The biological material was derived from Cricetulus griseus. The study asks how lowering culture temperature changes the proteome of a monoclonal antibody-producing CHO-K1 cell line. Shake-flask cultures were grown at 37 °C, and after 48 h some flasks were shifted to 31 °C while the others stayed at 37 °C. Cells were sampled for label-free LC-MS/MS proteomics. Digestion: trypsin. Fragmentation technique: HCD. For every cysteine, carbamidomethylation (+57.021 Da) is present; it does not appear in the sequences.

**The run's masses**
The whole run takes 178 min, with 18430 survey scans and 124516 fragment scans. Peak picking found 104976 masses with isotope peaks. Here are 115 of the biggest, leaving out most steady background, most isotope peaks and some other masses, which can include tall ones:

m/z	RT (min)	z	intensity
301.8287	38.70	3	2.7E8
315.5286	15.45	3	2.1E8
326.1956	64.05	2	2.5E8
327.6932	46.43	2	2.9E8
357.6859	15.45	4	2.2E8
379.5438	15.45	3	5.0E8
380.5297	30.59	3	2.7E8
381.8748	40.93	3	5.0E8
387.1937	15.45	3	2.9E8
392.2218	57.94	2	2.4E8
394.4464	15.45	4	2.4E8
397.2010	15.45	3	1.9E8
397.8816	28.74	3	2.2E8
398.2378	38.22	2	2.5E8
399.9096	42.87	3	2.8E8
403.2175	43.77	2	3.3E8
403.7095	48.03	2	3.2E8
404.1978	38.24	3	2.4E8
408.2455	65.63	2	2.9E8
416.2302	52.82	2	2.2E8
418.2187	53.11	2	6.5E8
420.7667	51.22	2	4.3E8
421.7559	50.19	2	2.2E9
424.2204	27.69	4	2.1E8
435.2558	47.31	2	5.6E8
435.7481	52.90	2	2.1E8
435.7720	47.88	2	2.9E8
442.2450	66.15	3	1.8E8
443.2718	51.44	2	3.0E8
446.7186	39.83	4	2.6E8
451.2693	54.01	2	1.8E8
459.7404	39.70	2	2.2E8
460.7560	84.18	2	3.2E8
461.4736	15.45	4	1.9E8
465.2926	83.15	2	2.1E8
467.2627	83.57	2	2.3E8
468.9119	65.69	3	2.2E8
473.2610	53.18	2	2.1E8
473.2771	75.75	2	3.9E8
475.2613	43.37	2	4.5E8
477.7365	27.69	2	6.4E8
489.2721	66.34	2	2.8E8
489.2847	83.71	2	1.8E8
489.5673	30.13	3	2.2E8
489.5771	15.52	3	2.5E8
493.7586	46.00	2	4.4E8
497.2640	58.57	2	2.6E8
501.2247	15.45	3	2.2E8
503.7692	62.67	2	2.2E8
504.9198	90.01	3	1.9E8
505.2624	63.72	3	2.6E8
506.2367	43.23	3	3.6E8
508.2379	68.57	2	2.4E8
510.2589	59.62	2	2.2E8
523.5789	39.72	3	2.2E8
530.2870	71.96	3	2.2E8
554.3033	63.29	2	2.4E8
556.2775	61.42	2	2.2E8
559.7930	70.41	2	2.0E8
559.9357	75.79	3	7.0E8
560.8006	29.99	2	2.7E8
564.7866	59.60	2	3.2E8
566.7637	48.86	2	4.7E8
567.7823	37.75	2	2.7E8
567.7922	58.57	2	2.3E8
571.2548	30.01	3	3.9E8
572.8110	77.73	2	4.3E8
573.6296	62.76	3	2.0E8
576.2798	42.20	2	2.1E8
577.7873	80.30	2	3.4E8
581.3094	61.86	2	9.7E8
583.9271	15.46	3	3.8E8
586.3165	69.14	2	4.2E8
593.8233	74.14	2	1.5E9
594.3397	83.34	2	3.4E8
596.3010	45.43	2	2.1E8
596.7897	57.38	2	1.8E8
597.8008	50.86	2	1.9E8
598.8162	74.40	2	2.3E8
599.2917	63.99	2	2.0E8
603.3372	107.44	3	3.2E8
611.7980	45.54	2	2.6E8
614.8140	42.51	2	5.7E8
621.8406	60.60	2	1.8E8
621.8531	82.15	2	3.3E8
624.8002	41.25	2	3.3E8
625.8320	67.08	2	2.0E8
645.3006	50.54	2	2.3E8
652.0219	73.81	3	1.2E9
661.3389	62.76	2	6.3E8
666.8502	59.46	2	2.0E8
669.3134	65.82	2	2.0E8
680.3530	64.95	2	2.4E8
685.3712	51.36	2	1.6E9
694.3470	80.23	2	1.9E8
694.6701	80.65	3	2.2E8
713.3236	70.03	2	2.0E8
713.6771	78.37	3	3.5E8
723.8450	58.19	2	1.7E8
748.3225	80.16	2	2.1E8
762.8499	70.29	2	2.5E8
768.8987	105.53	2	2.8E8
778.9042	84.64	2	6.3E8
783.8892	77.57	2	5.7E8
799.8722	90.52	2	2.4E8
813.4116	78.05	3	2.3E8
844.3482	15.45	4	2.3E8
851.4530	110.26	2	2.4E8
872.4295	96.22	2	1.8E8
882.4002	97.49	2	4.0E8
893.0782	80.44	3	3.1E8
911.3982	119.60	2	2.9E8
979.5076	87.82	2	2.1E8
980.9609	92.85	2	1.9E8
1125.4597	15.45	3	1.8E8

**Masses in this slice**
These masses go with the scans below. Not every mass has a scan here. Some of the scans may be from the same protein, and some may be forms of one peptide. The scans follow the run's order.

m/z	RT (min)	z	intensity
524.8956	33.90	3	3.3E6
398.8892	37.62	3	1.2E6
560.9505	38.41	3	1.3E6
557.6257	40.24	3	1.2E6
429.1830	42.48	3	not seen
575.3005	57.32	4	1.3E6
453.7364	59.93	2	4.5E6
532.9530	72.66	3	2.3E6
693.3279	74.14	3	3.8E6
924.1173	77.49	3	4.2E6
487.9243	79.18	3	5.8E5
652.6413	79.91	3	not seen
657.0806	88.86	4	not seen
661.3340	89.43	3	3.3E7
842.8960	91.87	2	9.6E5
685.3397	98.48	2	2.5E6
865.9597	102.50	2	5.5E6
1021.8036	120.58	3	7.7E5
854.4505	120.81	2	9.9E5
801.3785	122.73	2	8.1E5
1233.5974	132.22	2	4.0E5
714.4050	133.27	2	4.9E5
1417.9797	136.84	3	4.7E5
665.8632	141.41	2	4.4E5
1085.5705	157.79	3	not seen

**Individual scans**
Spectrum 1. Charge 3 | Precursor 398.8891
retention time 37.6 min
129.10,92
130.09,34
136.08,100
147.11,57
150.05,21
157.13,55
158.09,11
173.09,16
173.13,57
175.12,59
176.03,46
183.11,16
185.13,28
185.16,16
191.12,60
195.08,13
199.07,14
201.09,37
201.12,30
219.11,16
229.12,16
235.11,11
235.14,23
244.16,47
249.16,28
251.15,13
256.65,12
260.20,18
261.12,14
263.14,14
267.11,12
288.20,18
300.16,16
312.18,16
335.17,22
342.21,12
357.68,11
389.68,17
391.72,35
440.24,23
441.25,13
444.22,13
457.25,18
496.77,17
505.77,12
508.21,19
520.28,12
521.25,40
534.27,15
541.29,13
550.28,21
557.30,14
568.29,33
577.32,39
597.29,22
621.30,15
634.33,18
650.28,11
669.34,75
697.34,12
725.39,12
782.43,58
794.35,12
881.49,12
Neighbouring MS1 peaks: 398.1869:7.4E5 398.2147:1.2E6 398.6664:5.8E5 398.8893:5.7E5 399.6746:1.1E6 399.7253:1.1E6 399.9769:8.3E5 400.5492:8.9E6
Explained peaks:
669.34	y_5
175.12	y_1
782.43	y_6
157.13	a_2
391.72	y_6 2+
568.29	y_4
185.13	b_2
440.24	y_3
335.17	y_5 2+
550.28	y_4-H2O
496.77	y_8-H2O 2+
312.18	y_2
300.16	internal AEV
541.29	y_9 2+
441.25	y_7 2+
881.49	y_7
505.77	y_8 2+
158.09	y_1-NH3
Rank 1: LAEVLTQQHR, very high

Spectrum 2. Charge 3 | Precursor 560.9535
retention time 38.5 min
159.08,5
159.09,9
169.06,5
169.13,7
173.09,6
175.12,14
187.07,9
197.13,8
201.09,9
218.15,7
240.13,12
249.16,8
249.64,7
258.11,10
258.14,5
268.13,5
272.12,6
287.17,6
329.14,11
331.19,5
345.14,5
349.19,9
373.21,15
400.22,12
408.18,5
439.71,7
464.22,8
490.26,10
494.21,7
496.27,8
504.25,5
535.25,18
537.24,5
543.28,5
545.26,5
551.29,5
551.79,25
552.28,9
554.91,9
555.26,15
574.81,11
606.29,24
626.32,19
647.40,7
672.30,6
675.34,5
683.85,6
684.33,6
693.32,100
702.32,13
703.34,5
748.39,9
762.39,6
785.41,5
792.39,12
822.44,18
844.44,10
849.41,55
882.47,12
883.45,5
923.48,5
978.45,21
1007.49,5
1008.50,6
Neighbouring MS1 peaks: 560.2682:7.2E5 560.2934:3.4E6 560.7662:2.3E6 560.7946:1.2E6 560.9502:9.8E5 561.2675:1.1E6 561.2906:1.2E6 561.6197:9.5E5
Explained peaks:
626.32	y_6
822.44	y_8
175.12	y_1
249.64	y_4 2+
683.85	y_13 2+
159.08	b_2
675.34	y_13-NH3 2+
923.48	y_9
Rank 1: GTGVEEGKTPVAGPPER, high

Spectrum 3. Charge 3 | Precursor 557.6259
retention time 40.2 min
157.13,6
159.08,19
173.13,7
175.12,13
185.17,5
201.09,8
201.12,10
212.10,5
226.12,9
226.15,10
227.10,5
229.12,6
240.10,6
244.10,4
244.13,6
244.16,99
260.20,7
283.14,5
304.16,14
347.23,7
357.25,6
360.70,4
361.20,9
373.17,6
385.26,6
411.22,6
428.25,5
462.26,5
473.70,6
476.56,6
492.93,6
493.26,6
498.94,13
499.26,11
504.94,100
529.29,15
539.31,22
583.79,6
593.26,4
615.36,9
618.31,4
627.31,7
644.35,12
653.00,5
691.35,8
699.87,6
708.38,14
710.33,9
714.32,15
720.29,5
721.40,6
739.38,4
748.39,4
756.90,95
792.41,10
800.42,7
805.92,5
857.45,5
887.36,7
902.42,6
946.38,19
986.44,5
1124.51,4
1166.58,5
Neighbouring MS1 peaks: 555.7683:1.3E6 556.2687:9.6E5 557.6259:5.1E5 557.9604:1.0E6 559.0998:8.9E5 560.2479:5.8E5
Explained peaks:
504.94	y_13 3+
756.90	y_13 2+
159.08	b_2
708.38	y_12 2+
644.35	y_11 2+
792.41	y_7
691.35	y_6
347.23	y_3
800.42	y_14 2+
260.20	y_2
699.87	y_12-NH3 2+
462.26	y_4
748.39	y_13-NH3 2+
Rank 1: ASPQRPLETTQDSLK, very high

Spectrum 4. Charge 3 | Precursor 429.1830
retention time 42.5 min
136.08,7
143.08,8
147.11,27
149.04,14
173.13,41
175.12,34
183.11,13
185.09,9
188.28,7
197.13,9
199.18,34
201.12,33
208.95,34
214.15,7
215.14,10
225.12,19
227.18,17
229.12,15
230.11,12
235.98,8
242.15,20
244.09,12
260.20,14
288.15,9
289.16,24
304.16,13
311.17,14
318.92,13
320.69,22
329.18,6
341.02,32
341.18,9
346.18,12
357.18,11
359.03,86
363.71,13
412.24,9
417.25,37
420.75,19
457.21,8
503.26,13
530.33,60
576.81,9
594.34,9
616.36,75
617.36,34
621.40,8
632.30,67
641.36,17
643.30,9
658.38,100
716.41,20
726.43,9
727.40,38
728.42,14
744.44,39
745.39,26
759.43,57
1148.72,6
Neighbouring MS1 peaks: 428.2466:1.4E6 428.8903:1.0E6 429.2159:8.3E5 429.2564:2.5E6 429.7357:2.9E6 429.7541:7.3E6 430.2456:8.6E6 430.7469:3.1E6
Explained peaks: nothing assigned
Rank 1: none found

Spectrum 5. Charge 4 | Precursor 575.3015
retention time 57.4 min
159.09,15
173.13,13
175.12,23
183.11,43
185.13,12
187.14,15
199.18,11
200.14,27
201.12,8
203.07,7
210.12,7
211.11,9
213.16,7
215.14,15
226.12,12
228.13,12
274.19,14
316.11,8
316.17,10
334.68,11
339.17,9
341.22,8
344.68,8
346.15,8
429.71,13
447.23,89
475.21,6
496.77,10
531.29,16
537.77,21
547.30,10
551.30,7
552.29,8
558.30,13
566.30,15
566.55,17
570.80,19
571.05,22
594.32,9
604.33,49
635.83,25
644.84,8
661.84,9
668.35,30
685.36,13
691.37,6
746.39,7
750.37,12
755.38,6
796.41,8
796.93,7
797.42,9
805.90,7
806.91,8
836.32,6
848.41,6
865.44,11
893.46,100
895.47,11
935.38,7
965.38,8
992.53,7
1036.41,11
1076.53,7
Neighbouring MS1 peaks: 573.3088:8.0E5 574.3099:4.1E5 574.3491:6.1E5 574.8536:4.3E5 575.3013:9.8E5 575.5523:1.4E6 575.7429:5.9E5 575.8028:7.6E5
Explained peaks:
893.46	y_7
447.23	y_7 2+
183.11	internal TV-H2O
668.35	y_5
200.14	a_2
175.12	y_1
571.05	precursor-NH3 4+
537.77	b_10-H2O 2+
570.80	precursor-H2O 4+
531.29	y_4
187.14	internal LT-CO
215.14	internal LT
274.19	y_2
173.13	internal TV-CO
226.12	internal PQ
228.13	b_2
865.44	y_15 2+
334.68	y_5 2+
496.77	y_8 2+
547.30	y_9 2+
211.11	b_2-NH3
594.32	b_11-H2O 2+
339.17	b_3-NH3
552.29	b_5-NH3
644.84	b_12-H2O 2+
344.68	b_6-H2O 2+
201.12	internal TV
796.41	y_6
551.30	b_5-H2O
796.93	y_14 2+
746.39	y_13 2+
1076.53	y_9-NH3
992.53	y_8
210.12	b_2-H2O
Rank 1: QVQNVHTGLDLTVPQHQEVR, very high

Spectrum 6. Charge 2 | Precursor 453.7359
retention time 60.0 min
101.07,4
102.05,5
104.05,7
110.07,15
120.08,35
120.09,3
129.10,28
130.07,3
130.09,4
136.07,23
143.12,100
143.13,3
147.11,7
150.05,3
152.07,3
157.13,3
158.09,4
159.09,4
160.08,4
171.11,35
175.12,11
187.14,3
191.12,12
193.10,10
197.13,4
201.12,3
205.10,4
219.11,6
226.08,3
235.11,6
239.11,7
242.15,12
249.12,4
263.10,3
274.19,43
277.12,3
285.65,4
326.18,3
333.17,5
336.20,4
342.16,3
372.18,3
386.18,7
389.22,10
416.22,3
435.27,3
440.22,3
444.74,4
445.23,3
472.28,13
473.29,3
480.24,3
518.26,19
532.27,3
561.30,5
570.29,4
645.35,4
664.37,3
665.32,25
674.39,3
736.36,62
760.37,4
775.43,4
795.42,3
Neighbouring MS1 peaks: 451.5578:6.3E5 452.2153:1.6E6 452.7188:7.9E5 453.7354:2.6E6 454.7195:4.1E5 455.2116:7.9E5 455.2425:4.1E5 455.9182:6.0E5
Explained peaks:
143.12	a_2
736.36	y_6
274.19	y_2
120.08	Imm-F
171.11	b_2
665.32	y_5
518.26	b_5
191.12	internal AF-CO
242.15	b_3
175.12	y_1
389.22	b_4
219.11	internal AF
333.17	y_5 2+
102.05	Imm-E
158.09	y_1-NH3
249.12	internal FE-CO
416.22	y_7-H2O 2+
277.12	internal FE
372.18	y_3-NH3
Rank 1: GIAFEDVR, very high

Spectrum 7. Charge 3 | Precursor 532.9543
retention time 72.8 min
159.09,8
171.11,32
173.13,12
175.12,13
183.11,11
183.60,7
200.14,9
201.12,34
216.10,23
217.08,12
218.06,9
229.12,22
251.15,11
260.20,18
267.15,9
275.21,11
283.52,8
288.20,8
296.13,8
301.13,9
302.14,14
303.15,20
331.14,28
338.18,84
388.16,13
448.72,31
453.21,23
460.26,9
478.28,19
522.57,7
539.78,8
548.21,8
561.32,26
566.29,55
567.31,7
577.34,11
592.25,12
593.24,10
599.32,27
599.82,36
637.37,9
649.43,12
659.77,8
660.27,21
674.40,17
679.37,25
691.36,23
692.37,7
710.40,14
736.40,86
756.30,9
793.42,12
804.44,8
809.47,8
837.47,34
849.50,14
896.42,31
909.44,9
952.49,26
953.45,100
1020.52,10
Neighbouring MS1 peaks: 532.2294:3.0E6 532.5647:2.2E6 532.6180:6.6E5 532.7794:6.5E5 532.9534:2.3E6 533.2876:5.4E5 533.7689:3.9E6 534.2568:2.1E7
Explained peaks:
691.36	y_6
478.28	b_5
260.20	y_2
793.42	b_8
251.15	b_2
577.34	b_6
1020.52	y_9
460.26	b_5-H2O
804.44	y_7
Rank 1: HIGGIVTDLSEQSLK, high
Further peaks fit a co-eluting peptide: LGCGILDYR, charge 2, m/z 533.77; its peaks: b_2 171.11, y_1 175.12, b_3 331.14, y_2 338.18, b_4 388.16, y_3 453.21, y_4 566.29, y_5 679.37, y_6 736.40, y_8 953.45

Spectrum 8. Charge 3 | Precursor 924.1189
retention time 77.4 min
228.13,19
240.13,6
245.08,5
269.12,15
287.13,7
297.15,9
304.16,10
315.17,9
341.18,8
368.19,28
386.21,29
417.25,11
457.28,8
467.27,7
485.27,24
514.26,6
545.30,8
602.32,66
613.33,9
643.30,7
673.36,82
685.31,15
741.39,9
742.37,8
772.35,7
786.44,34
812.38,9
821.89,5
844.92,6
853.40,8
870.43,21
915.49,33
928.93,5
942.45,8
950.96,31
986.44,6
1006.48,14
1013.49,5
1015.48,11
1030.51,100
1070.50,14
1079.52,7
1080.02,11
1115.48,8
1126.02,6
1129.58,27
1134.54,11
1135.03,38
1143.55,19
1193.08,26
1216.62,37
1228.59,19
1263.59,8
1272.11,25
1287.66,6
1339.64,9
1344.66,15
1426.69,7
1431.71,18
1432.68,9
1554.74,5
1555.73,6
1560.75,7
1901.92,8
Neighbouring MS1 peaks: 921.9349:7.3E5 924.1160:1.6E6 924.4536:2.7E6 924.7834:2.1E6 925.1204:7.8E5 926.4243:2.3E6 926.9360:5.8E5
Explained peaks:
1030.51	y_9
673.36	y_6
602.32	y_5
1135.03	y_21-NH3 2+
1216.62	y_11
786.44	y_7
915.49	y_8
950.96	y_18 2+
386.21	b_5
368.19	b_5-H2O
1129.58	y_10
1193.08	y_22 2+
1272.11	y_24 2+
485.27	b_6
870.43	b_9
228.13	b_3
1228.59	y_23 2+
1143.55	y_21 2+
1431.71	y_14
1344.66	y_13
1070.50	y_20-H2O 2+
1006.48	y_19-H2O 2+
1015.48	y_19 2+
417.25	y_3
1134.54	y_21-H2O 2+
1080.02	y_20 2+ 13C
304.16	y_2
741.39	b_8
315.17	b_4
297.15	b_4-H2O
812.38	b_17-H2O 2+
613.33	b_7
1339.64	b_13
853.40	b_9-NH3
341.18	internal PDK
942.45	y_18-NH3 2+
545.30	y_4
1263.59	y_24-NH3 2+
467.27	b_6-H2O
1560.75	y_15
287.13	y_2-NH3
1426.69	b_14
1079.52	y_20 2+
1287.66	y_12
844.92	y_16 2+
1554.74	b_16
245.08	internal DE
1013.49	y_9-NH3
Rank 1: GAVSAVQQEPDKESGASVDEIAGQLER, very high

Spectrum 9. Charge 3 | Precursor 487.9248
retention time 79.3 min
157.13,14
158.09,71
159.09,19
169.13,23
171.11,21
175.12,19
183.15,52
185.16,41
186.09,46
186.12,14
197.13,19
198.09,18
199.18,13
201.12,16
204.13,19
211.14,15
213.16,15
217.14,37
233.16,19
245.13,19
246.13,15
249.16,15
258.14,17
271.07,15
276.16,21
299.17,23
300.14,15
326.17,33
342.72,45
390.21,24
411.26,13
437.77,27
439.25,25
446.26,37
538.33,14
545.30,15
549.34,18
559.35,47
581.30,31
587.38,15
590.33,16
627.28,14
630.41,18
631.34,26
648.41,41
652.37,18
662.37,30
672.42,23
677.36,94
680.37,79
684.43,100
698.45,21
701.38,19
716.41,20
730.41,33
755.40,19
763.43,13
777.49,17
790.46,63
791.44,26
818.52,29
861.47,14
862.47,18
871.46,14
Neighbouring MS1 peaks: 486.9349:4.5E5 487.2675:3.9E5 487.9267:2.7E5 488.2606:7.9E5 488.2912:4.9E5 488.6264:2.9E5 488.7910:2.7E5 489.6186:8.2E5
Explained peaks:
559.35	y_5
446.26	y_4
581.30	y_9 2+
672.42	y_6
276.16	y_2
258.14	y_2-H2O
627.28	b_5
186.12	b_2
Rank 1: GKDYYYILGIEK, high
Further peaks fit a co-eluting peptide: NALSSLWGK, charge 2, m/z 488.27; its peaks: b_2 186.09, y_2 204.13, b_3 299.17, y_3 390.21, y_5 590.33, y_6 677.36

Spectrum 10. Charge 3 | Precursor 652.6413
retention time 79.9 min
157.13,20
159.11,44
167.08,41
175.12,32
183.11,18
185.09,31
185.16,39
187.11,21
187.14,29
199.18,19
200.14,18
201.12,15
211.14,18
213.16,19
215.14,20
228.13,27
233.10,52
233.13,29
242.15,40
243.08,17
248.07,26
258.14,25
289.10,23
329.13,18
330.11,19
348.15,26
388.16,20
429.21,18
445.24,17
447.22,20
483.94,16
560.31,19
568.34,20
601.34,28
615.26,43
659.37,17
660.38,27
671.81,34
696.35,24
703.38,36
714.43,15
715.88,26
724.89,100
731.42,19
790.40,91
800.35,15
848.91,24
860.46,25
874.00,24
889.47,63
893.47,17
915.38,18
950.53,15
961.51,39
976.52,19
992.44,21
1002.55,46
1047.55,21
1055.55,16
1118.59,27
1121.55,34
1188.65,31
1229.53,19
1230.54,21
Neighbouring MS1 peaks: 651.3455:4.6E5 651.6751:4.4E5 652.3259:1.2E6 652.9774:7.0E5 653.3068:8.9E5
Explained peaks:
724.89	y_13 2+
790.40	y_7
889.47	y_8
233.10	a_2
1002.55	y_9
703.38	y_6
175.12	y_1
1188.65	y_11
715.88	y_13-H2O 2+
348.15	internal PYS
447.22	internal PYSV
560.31	internal PYSVL
330.11	b_3-H2O
445.24	y_8 2+
243.08	b_2-H2O
Rank 1: EMSCPYSVLVSGDIKDR, high
Further peaks fit a co-eluting peptide: AICTEAGLMALR, charge 2, m/z 653.34; its peaks: y_6 660.38, y_7 731.42, y_8 860.46, y_9 961.51

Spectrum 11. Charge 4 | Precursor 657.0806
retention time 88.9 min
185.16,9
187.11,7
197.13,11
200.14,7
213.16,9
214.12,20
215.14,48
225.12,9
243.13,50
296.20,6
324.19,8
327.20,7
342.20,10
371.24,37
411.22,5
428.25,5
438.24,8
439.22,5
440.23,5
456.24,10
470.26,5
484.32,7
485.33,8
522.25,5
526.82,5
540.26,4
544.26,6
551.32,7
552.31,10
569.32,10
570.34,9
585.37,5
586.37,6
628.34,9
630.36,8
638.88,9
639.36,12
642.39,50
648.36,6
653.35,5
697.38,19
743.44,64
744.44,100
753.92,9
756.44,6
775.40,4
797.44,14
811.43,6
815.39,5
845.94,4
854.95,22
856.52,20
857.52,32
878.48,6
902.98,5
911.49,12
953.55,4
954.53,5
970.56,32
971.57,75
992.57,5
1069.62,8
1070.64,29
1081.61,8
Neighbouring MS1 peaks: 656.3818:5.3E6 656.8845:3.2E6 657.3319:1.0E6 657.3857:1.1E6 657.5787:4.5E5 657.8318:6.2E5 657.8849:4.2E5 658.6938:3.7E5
Explained peaks:
854.95	y_15 2+
697.38	y_12 2+
797.44	y_14 2+
911.49	y_16 2+
628.34	y_5
753.92	y_13 2+
756.44	y_6
428.25	y_7 2+
992.57	y_8
902.98	y_16-NH3 2+
845.94	y_15-H2O 2+
Rank 1: ENSSASEVLDSLSQSVHVKPENLR, high

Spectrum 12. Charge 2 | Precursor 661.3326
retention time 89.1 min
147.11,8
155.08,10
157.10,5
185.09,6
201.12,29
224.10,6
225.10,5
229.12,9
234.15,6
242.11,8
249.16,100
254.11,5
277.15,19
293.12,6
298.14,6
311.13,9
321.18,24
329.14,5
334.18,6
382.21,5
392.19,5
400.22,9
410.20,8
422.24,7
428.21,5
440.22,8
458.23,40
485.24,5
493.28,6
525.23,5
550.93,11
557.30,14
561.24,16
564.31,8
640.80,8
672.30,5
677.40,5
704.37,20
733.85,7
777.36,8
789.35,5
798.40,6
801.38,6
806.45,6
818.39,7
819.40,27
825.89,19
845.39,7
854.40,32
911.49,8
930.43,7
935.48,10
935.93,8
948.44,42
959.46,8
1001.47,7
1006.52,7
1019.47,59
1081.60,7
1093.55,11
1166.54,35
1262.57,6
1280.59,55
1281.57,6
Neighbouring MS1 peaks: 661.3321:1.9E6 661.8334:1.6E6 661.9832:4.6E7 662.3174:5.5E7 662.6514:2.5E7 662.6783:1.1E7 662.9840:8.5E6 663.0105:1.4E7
Explained peaks:
201.12	a_2
1093.55	y_10
935.48	y_8
229.12	b_2
147.11	y_1
564.31	y_5
1006.52	y_9
422.24	y_3
493.28	y_4
298.14	b_3-H2O
806.45	y_7
677.40	y_6
Rank 1: DLSAEELAAFQK, high
Further peaks fit a co-eluting peptide: LYGPSSVNFAEDFVHSSK, charge 3, m/z 661.98; its peaks: b_2 277.15, y_3 321.18, b_3 334.18, y_4 458.23, y_5 557.30, y_6 704.37, y_7 819.40, y_8 948.44, y_9 1019.47, y_10 1166.54, y_11 1280.59

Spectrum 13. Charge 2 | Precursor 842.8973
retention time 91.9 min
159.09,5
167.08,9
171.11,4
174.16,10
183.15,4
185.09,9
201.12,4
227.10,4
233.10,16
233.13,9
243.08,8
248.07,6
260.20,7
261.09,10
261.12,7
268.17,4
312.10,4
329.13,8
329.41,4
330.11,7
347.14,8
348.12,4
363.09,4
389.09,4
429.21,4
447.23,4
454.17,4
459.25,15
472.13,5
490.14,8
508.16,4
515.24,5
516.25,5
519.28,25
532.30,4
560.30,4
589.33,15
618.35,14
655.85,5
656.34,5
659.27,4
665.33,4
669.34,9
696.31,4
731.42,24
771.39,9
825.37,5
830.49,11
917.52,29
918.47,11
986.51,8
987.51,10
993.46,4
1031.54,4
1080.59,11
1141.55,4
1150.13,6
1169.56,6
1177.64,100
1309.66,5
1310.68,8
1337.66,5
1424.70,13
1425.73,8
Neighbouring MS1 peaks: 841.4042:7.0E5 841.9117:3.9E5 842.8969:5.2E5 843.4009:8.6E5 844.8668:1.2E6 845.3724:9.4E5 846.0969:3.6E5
Relative to scan 10, this peptide measures about 271.12 Da lighter. Moved by the same mass, divided by the ion's charge: that scan's y_7 to 519.28 (y_5 here), y_8 to 618.35 (y_6 here), y_9 to 731.42 (y_7 here), y_11 to 917.52 (y_9 here), y_13 2+ to 589.33 (y_11 2+ here).
Explained peaks:
1177.64	y_11
917.52	y_9
519.28	y_5
731.42	y_7
233.10	a_2
589.33	y_11 2+
618.35	y_6
1424.70	y_13
1080.59	y_10
830.49	y_8
261.09	b_2
669.34	y_12 2+
233.13	internal PY-CO
243.08	b_2-H2O
490.14	b_4-H2O
260.20	y_2
330.11	b_3-H2O
261.12	internal PY
248.07	internal SC
1337.66	y_12
348.12	b_3
Rank 1: EMSCPYSVLVSGDIK, very high

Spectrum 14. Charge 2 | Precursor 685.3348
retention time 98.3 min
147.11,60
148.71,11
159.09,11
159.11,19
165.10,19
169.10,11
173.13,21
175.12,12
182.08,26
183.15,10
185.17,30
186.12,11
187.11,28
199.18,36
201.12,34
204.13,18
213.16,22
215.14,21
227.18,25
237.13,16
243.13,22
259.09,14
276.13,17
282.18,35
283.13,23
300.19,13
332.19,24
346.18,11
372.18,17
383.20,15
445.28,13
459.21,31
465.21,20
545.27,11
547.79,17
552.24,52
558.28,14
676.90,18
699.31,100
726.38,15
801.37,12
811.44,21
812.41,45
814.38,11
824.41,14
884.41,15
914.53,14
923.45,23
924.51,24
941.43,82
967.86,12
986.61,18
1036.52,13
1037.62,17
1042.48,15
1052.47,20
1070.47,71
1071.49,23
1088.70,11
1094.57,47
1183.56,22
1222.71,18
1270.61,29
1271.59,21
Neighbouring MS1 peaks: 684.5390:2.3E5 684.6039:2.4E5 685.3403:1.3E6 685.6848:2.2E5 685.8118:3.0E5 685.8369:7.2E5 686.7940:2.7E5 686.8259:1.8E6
Explained peaks:
699.31	y_6
941.43	y_8
1070.47	y_9
147.11	y_1
552.24	y_5
812.41	y_7
282.18	b_3-H2O
201.12	internal SL
459.21	internal SLEE
1270.61	y_11
187.11	b_2
923.45	y_8-H2O
1183.56	y_10
243.13	internal LE
173.13	internal SL-CO
215.14	internal LE-CO
465.21	y_4
1052.47	y_9-H2O
159.11	a_2
558.28	b_5
259.09	internal EE
300.19	b_3
169.10	b_2-H2O
Rank 1: VSLEEIFSGCTK, very high

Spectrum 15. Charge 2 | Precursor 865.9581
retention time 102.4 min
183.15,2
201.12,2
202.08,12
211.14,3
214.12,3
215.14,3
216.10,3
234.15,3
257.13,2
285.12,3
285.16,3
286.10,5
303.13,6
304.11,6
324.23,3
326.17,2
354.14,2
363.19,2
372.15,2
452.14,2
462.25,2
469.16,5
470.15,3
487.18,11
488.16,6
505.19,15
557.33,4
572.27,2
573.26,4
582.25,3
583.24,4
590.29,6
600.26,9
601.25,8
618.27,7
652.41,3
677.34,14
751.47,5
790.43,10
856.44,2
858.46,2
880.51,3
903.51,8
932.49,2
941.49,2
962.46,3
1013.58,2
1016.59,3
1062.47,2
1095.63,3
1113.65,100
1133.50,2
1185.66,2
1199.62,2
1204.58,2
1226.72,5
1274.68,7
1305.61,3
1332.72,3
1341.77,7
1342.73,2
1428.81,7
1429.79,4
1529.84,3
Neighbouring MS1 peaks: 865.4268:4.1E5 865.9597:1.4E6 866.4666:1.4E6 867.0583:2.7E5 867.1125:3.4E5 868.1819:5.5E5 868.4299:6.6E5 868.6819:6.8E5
Explained peaks:
1113.65	y_10
505.19	b_5
677.34	y_6
202.08	b_2
487.18	b_5-H2O
790.43	y_7
600.26	b_6-H2O
601.25	b_6-NH3
903.51	y_8
1341.77	y_12
618.27	b_6
1428.81	y_13
303.13	b_3
488.16	b_5-NH3
304.11	internal TSD
1226.72	y_11
286.10	b_3-NH3
557.33	y_10 2+
1016.59	y_9
324.23	internal IPL
234.15	y_2
1095.63	y_10-H2O
285.12	b_3-H2O
216.10	internal NT
1529.84	y_14
211.14	internal IP
201.12	internal LS
183.15	internal IP-CO
462.25	y_4
941.49	b_9
363.19	y_3
372.15	b_4-H2O
326.17	internal DIP
Rank 1: SNTSDIPLLLSQVESK, very high

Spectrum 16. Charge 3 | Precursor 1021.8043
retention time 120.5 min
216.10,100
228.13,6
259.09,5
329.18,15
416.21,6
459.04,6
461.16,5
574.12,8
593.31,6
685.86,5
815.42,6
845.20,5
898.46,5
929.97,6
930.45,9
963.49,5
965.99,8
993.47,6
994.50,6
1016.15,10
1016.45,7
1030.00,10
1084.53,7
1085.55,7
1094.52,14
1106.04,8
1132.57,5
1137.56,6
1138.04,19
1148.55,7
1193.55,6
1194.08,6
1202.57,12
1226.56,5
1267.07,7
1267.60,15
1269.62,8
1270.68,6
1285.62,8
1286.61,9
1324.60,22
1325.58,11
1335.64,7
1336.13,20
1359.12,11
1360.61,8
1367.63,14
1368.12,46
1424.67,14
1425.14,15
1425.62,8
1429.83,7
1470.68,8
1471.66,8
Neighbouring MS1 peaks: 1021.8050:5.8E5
Explained peaks: nothing assigned
Rank 1: unassigned

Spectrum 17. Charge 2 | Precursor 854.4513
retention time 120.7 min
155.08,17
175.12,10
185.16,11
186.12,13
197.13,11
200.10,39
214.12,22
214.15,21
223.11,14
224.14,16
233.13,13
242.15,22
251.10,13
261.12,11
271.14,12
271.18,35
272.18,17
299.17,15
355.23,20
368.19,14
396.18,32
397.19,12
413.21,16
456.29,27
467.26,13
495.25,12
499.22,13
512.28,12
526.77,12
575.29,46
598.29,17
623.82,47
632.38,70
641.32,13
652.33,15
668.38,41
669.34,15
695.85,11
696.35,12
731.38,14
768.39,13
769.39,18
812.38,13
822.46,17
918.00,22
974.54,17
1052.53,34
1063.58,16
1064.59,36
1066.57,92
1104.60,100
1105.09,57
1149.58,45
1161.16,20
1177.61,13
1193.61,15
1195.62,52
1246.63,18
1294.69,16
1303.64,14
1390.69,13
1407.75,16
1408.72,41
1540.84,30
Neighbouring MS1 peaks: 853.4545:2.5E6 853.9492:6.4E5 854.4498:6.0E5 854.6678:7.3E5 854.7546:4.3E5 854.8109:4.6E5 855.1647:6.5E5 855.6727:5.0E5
Explained peaks: nothing assigned
Rank 1: none found
Seems to contain ions of: SYIEGYVPSQADVAVFEAVSGPPPADLCHALR, charge 4, m/z 854.67; its peaks: y_1 175.12, b_2 251.10, b_7 812.38, y_9 1052.53, y_10 1149.58, y_11 1246.63, y_13 1390.69

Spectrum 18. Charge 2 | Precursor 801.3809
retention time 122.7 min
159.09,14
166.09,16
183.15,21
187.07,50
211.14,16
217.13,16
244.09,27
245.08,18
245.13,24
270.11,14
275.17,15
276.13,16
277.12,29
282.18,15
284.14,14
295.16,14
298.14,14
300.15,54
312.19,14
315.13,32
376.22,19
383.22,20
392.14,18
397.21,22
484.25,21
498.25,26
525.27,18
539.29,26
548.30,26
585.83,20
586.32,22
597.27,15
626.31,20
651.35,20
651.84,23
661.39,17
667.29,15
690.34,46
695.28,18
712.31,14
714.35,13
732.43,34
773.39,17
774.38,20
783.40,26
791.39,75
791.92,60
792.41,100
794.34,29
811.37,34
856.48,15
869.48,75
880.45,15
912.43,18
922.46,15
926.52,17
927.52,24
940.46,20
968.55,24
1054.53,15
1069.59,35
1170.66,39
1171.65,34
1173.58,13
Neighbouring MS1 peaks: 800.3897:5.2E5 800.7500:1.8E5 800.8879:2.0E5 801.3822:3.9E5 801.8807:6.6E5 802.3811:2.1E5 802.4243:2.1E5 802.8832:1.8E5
Explained peaks:
791.39	y_7
300.15	internal IAD
690.34	y_6
811.37	b_7
315.13	b_3
277.12	y_2-NH3
794.34	b_7-NH3
397.21	internal PIAD
695.28	b_6-NH3
525.27	internal PIADQ
912.43	b_8
392.14	y_3-NH3
773.39	y_7-H2O
166.09	y_1
276.13	y_2-H2O
282.18	internal PIA
312.19	internal TPI
159.09	Imm-W
1173.58	y_10
Rank 1: AENNPWVTPIADQF, high

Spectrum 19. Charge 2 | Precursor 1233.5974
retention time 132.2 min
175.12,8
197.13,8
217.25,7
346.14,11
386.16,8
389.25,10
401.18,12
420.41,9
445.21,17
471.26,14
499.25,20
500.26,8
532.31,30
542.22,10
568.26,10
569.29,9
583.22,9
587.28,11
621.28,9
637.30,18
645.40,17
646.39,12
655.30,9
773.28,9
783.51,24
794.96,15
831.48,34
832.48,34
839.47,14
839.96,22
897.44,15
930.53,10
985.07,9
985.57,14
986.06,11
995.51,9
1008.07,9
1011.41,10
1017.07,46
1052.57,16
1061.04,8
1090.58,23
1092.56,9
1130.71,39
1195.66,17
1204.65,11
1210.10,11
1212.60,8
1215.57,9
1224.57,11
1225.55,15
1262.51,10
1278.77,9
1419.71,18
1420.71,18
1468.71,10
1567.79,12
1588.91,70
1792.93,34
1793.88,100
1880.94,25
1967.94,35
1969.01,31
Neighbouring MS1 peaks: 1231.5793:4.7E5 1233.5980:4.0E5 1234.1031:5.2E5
Explained peaks:
832.48	y_7 13C
831.48	y_7
1792.93	y_15
532.31	y_5
1090.58	y_9
499.25	b_6
1420.71	y_12 13C
1419.71	y_12
645.40	y_6
471.26	a_6
1224.57	precursor-NH3 2+
930.53	y_8
568.26	b_7-H2O
655.30	b_8-H2O
Rank 1: AAEGGLSSPEFSELCVWLGSQIK isolated at M+1, low / AAEGGLSSPEFSELCVWLGSQ[Deamidated]IK, low

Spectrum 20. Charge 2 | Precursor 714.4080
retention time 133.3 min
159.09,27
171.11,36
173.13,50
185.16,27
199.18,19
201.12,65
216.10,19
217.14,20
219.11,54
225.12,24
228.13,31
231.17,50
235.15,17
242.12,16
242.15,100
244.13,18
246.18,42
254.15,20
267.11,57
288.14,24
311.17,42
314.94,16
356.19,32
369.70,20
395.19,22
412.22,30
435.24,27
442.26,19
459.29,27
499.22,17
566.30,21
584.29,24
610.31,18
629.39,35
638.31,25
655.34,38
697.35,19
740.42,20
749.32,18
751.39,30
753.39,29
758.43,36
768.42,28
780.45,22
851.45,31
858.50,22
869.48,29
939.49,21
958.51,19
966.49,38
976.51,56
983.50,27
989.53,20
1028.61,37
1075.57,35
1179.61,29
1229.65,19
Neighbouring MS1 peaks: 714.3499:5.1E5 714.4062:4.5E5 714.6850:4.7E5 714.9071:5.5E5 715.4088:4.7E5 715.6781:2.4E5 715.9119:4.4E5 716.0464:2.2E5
Explained peaks:
242.15	b_2
231.17	y_2
655.34	b_6
966.49	b_9-NH3
356.19	b_3
851.45	b_8-H2O
751.39	b_7-NH3
869.48	b_8
768.42	b_7
983.50	b_9
638.31	b_6-NH3
225.12	b_2-NH3
566.30	b_5-H2O
442.26	internal LTNL
Rank 1: LQNLDALTNLTVL, very high

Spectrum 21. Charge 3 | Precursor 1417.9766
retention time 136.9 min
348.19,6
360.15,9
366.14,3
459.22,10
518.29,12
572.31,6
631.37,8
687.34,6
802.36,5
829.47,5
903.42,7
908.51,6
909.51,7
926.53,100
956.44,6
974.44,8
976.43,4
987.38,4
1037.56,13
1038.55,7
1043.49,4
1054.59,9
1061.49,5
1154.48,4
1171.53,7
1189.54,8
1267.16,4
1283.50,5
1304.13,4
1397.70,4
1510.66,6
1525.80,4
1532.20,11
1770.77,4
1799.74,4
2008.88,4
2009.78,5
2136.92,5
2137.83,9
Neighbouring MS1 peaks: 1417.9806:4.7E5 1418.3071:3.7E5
Explained peaks:
926.53	y_9
1037.56	y_10-NH3
518.29	y_5
459.22	b_4
1054.59	y_10
360.15	b_3
1189.54	b_11
974.44	b_9
631.37	y_6
903.42	b_8
909.51	y_9-NH3
1171.53	b_11-H2O
572.31	b_5
956.44	b_9-H2O
908.51	y_9-H2O
348.19	y_3
687.34	b_6
1061.49	b_10
802.36	b_7
829.47	y_8
1799.74	b_17-NH3
Rank 1: DPFVLDDTASQPGDNDEPFDFFEQQDQVQPPTLGLSNK isolated at M+1, very low / DPFVLDDTASQPGDN[Deamidated]DEPFDFFEQQDQVQPPTLGLSNK, very low / DPFVLDDTASQPGDNDEPFDFFEQQDQ[Deamidated]VQPPTLGLSNK, very low / DPFVLDDTASQPGDNDEPFDFFEQQ[Deamidated]DQVQPPTLGLSNK, very low

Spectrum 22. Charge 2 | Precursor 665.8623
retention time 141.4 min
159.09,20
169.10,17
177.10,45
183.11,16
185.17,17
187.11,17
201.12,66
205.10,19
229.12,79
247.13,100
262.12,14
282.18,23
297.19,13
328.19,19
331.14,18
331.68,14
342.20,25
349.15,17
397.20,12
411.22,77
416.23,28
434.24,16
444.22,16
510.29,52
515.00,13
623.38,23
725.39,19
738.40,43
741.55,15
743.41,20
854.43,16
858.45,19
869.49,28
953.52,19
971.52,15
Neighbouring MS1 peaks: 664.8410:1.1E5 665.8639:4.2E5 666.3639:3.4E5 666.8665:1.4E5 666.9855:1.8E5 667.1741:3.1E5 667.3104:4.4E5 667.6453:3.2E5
Explained peaks:
247.13	y_2
229.12	y_2-H2O
411.22	internal PALE
201.12	internal SL
510.29	internal PALEV
177.10	a_2
869.49	y_8
342.20	y_3-H2O
282.18	internal LPA
743.41	b_8
725.39	b_8-H2O
205.10	b_2
328.19	internal VLD
331.14	b_4-H2O
169.10	internal PA
349.15	b_4
183.11	internal SL-H2O
444.22	b_5-H2O
854.43	b_9-H2O
971.52	b_10
262.12	b_3
Rank 1: GFGSLPALEVLDL, very high

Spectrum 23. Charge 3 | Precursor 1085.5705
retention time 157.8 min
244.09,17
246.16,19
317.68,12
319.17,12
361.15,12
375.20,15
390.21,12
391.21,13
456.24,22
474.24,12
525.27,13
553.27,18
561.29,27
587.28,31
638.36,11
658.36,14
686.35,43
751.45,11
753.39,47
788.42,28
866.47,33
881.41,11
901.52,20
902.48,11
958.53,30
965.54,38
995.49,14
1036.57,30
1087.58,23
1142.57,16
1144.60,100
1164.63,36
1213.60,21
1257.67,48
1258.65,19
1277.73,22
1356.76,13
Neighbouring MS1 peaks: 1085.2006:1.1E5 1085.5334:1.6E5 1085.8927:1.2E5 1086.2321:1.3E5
Explained peaks:
1144.60	y_11
1257.67	y_12
686.35	b_7
587.28	b_6
958.53	y_9
788.42	y_7
561.29	y_5
1087.58	y_10
456.24	b_5
901.52	y_8
246.16	y_2
244.09	b_3
375.20	y_3
658.36	a_7
1356.76	y_13
Rank 1: GGELVMVPNIEAILEDFAVLGEGLVQSVEAR, high

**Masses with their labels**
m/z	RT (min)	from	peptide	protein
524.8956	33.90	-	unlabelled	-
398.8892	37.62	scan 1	LAEVLTQQHR	Nol6
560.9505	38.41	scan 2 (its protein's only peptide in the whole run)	GTGVEEGKTPVAGPPER	Mediator of DNA damage checkpoint protein 1 (A0A061ILQ8) (rests on one peptide)
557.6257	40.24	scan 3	ASPQRPLETTQDSLK	Hs1bp3
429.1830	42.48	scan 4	unlabelled	-
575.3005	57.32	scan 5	QVQNVHTGLDLTVPQHQEVR	Hs1bp3
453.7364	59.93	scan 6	GIAFEDVR	Acadm
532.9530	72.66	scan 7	HIGGIVTDLSEQSLK	Ppp1r7
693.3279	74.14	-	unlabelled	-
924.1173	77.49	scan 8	GAVSAVQQEPDKESGASVDEIAGQLER	Metap2
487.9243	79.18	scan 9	GKDYYYILGIEK	Dnajb4
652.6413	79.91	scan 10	EMSCPYSVLVSGDIKDR	Fam98b
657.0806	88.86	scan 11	ENSSASEVLDSLSQSVHVKPENLR	Usp19
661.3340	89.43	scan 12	DLSAEELAAFQK	Mrpl11
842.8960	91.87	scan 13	EMSCPYSVLVSGDIK	Fam98b
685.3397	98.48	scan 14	VSLEEIFSGCTK	Dnajb4
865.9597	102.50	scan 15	SNTSDIPLLLSQVESK	Fam98b
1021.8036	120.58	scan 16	unlabelled	-
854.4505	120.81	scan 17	unlabelled	-
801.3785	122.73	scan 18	AENNPWVTPIADQF	Rsu1
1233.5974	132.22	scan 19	AAEGGLSSPEFSELCVWLGSQIK isolated at M+1 (uncertain)	Fam98b
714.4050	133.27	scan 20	LQNLDALTNLTVL	Ppp1r7
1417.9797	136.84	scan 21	DPFVLDDTASQPGDNDEPFDFFEQQDQVQPPTLGLSNK isolated at M+1 (uncertain)	Hs1bp3
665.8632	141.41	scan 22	GFGSLPALEVLDL	Rsu1
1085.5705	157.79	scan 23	GGELVMVPNIEAILEDFAVLGEGLVQSVEAR	Nol6

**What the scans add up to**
- Scans 1 and 23: 2 peptides of Nucleolar protein 6 (Nol6, A0A8C2MS37). These scans cover residues 760-769 and 1105-1135 of its 1141 residues.
- Scans 3, 5 and 21: 3 peptides of HCLS1-binding protein 3 (Hs1bp3, G3HDI8). These scans cover residues 12-31, 149-186 and 249-263 of its 390 residues.
- Scans 7 and 20: 2 peptides of Protein phosphatase 1 regulatory subunit 7 (Ppp1r7, A0A8C2LDW2). These scans cover residues 35-49 and 224-236 of its 361 residues.
- Scans 9 and 14: 2 peptides of DnaJ heat shock protein family (Hsp40) member B4 (Dnajb4, A0A098KXB5). These scans cover residues 2-13 and 166-177 of its 337 residues.
- Scans 10, 13, 15 and 19: 4 peptides of LOW QUALITY PROTEIN: protein FAM98B isoform X2 (Fam98b, A0A9J7JLZ0). These scans cover residues 38-60, 90-106 and 162-177 of its 428 residues.
- Scans 18 and 22: 2 peptides of Ras suppressor protein 1 (Rsu1, G3HN65). These scans cover residues 104-116 and 213-226 of its 277 residues.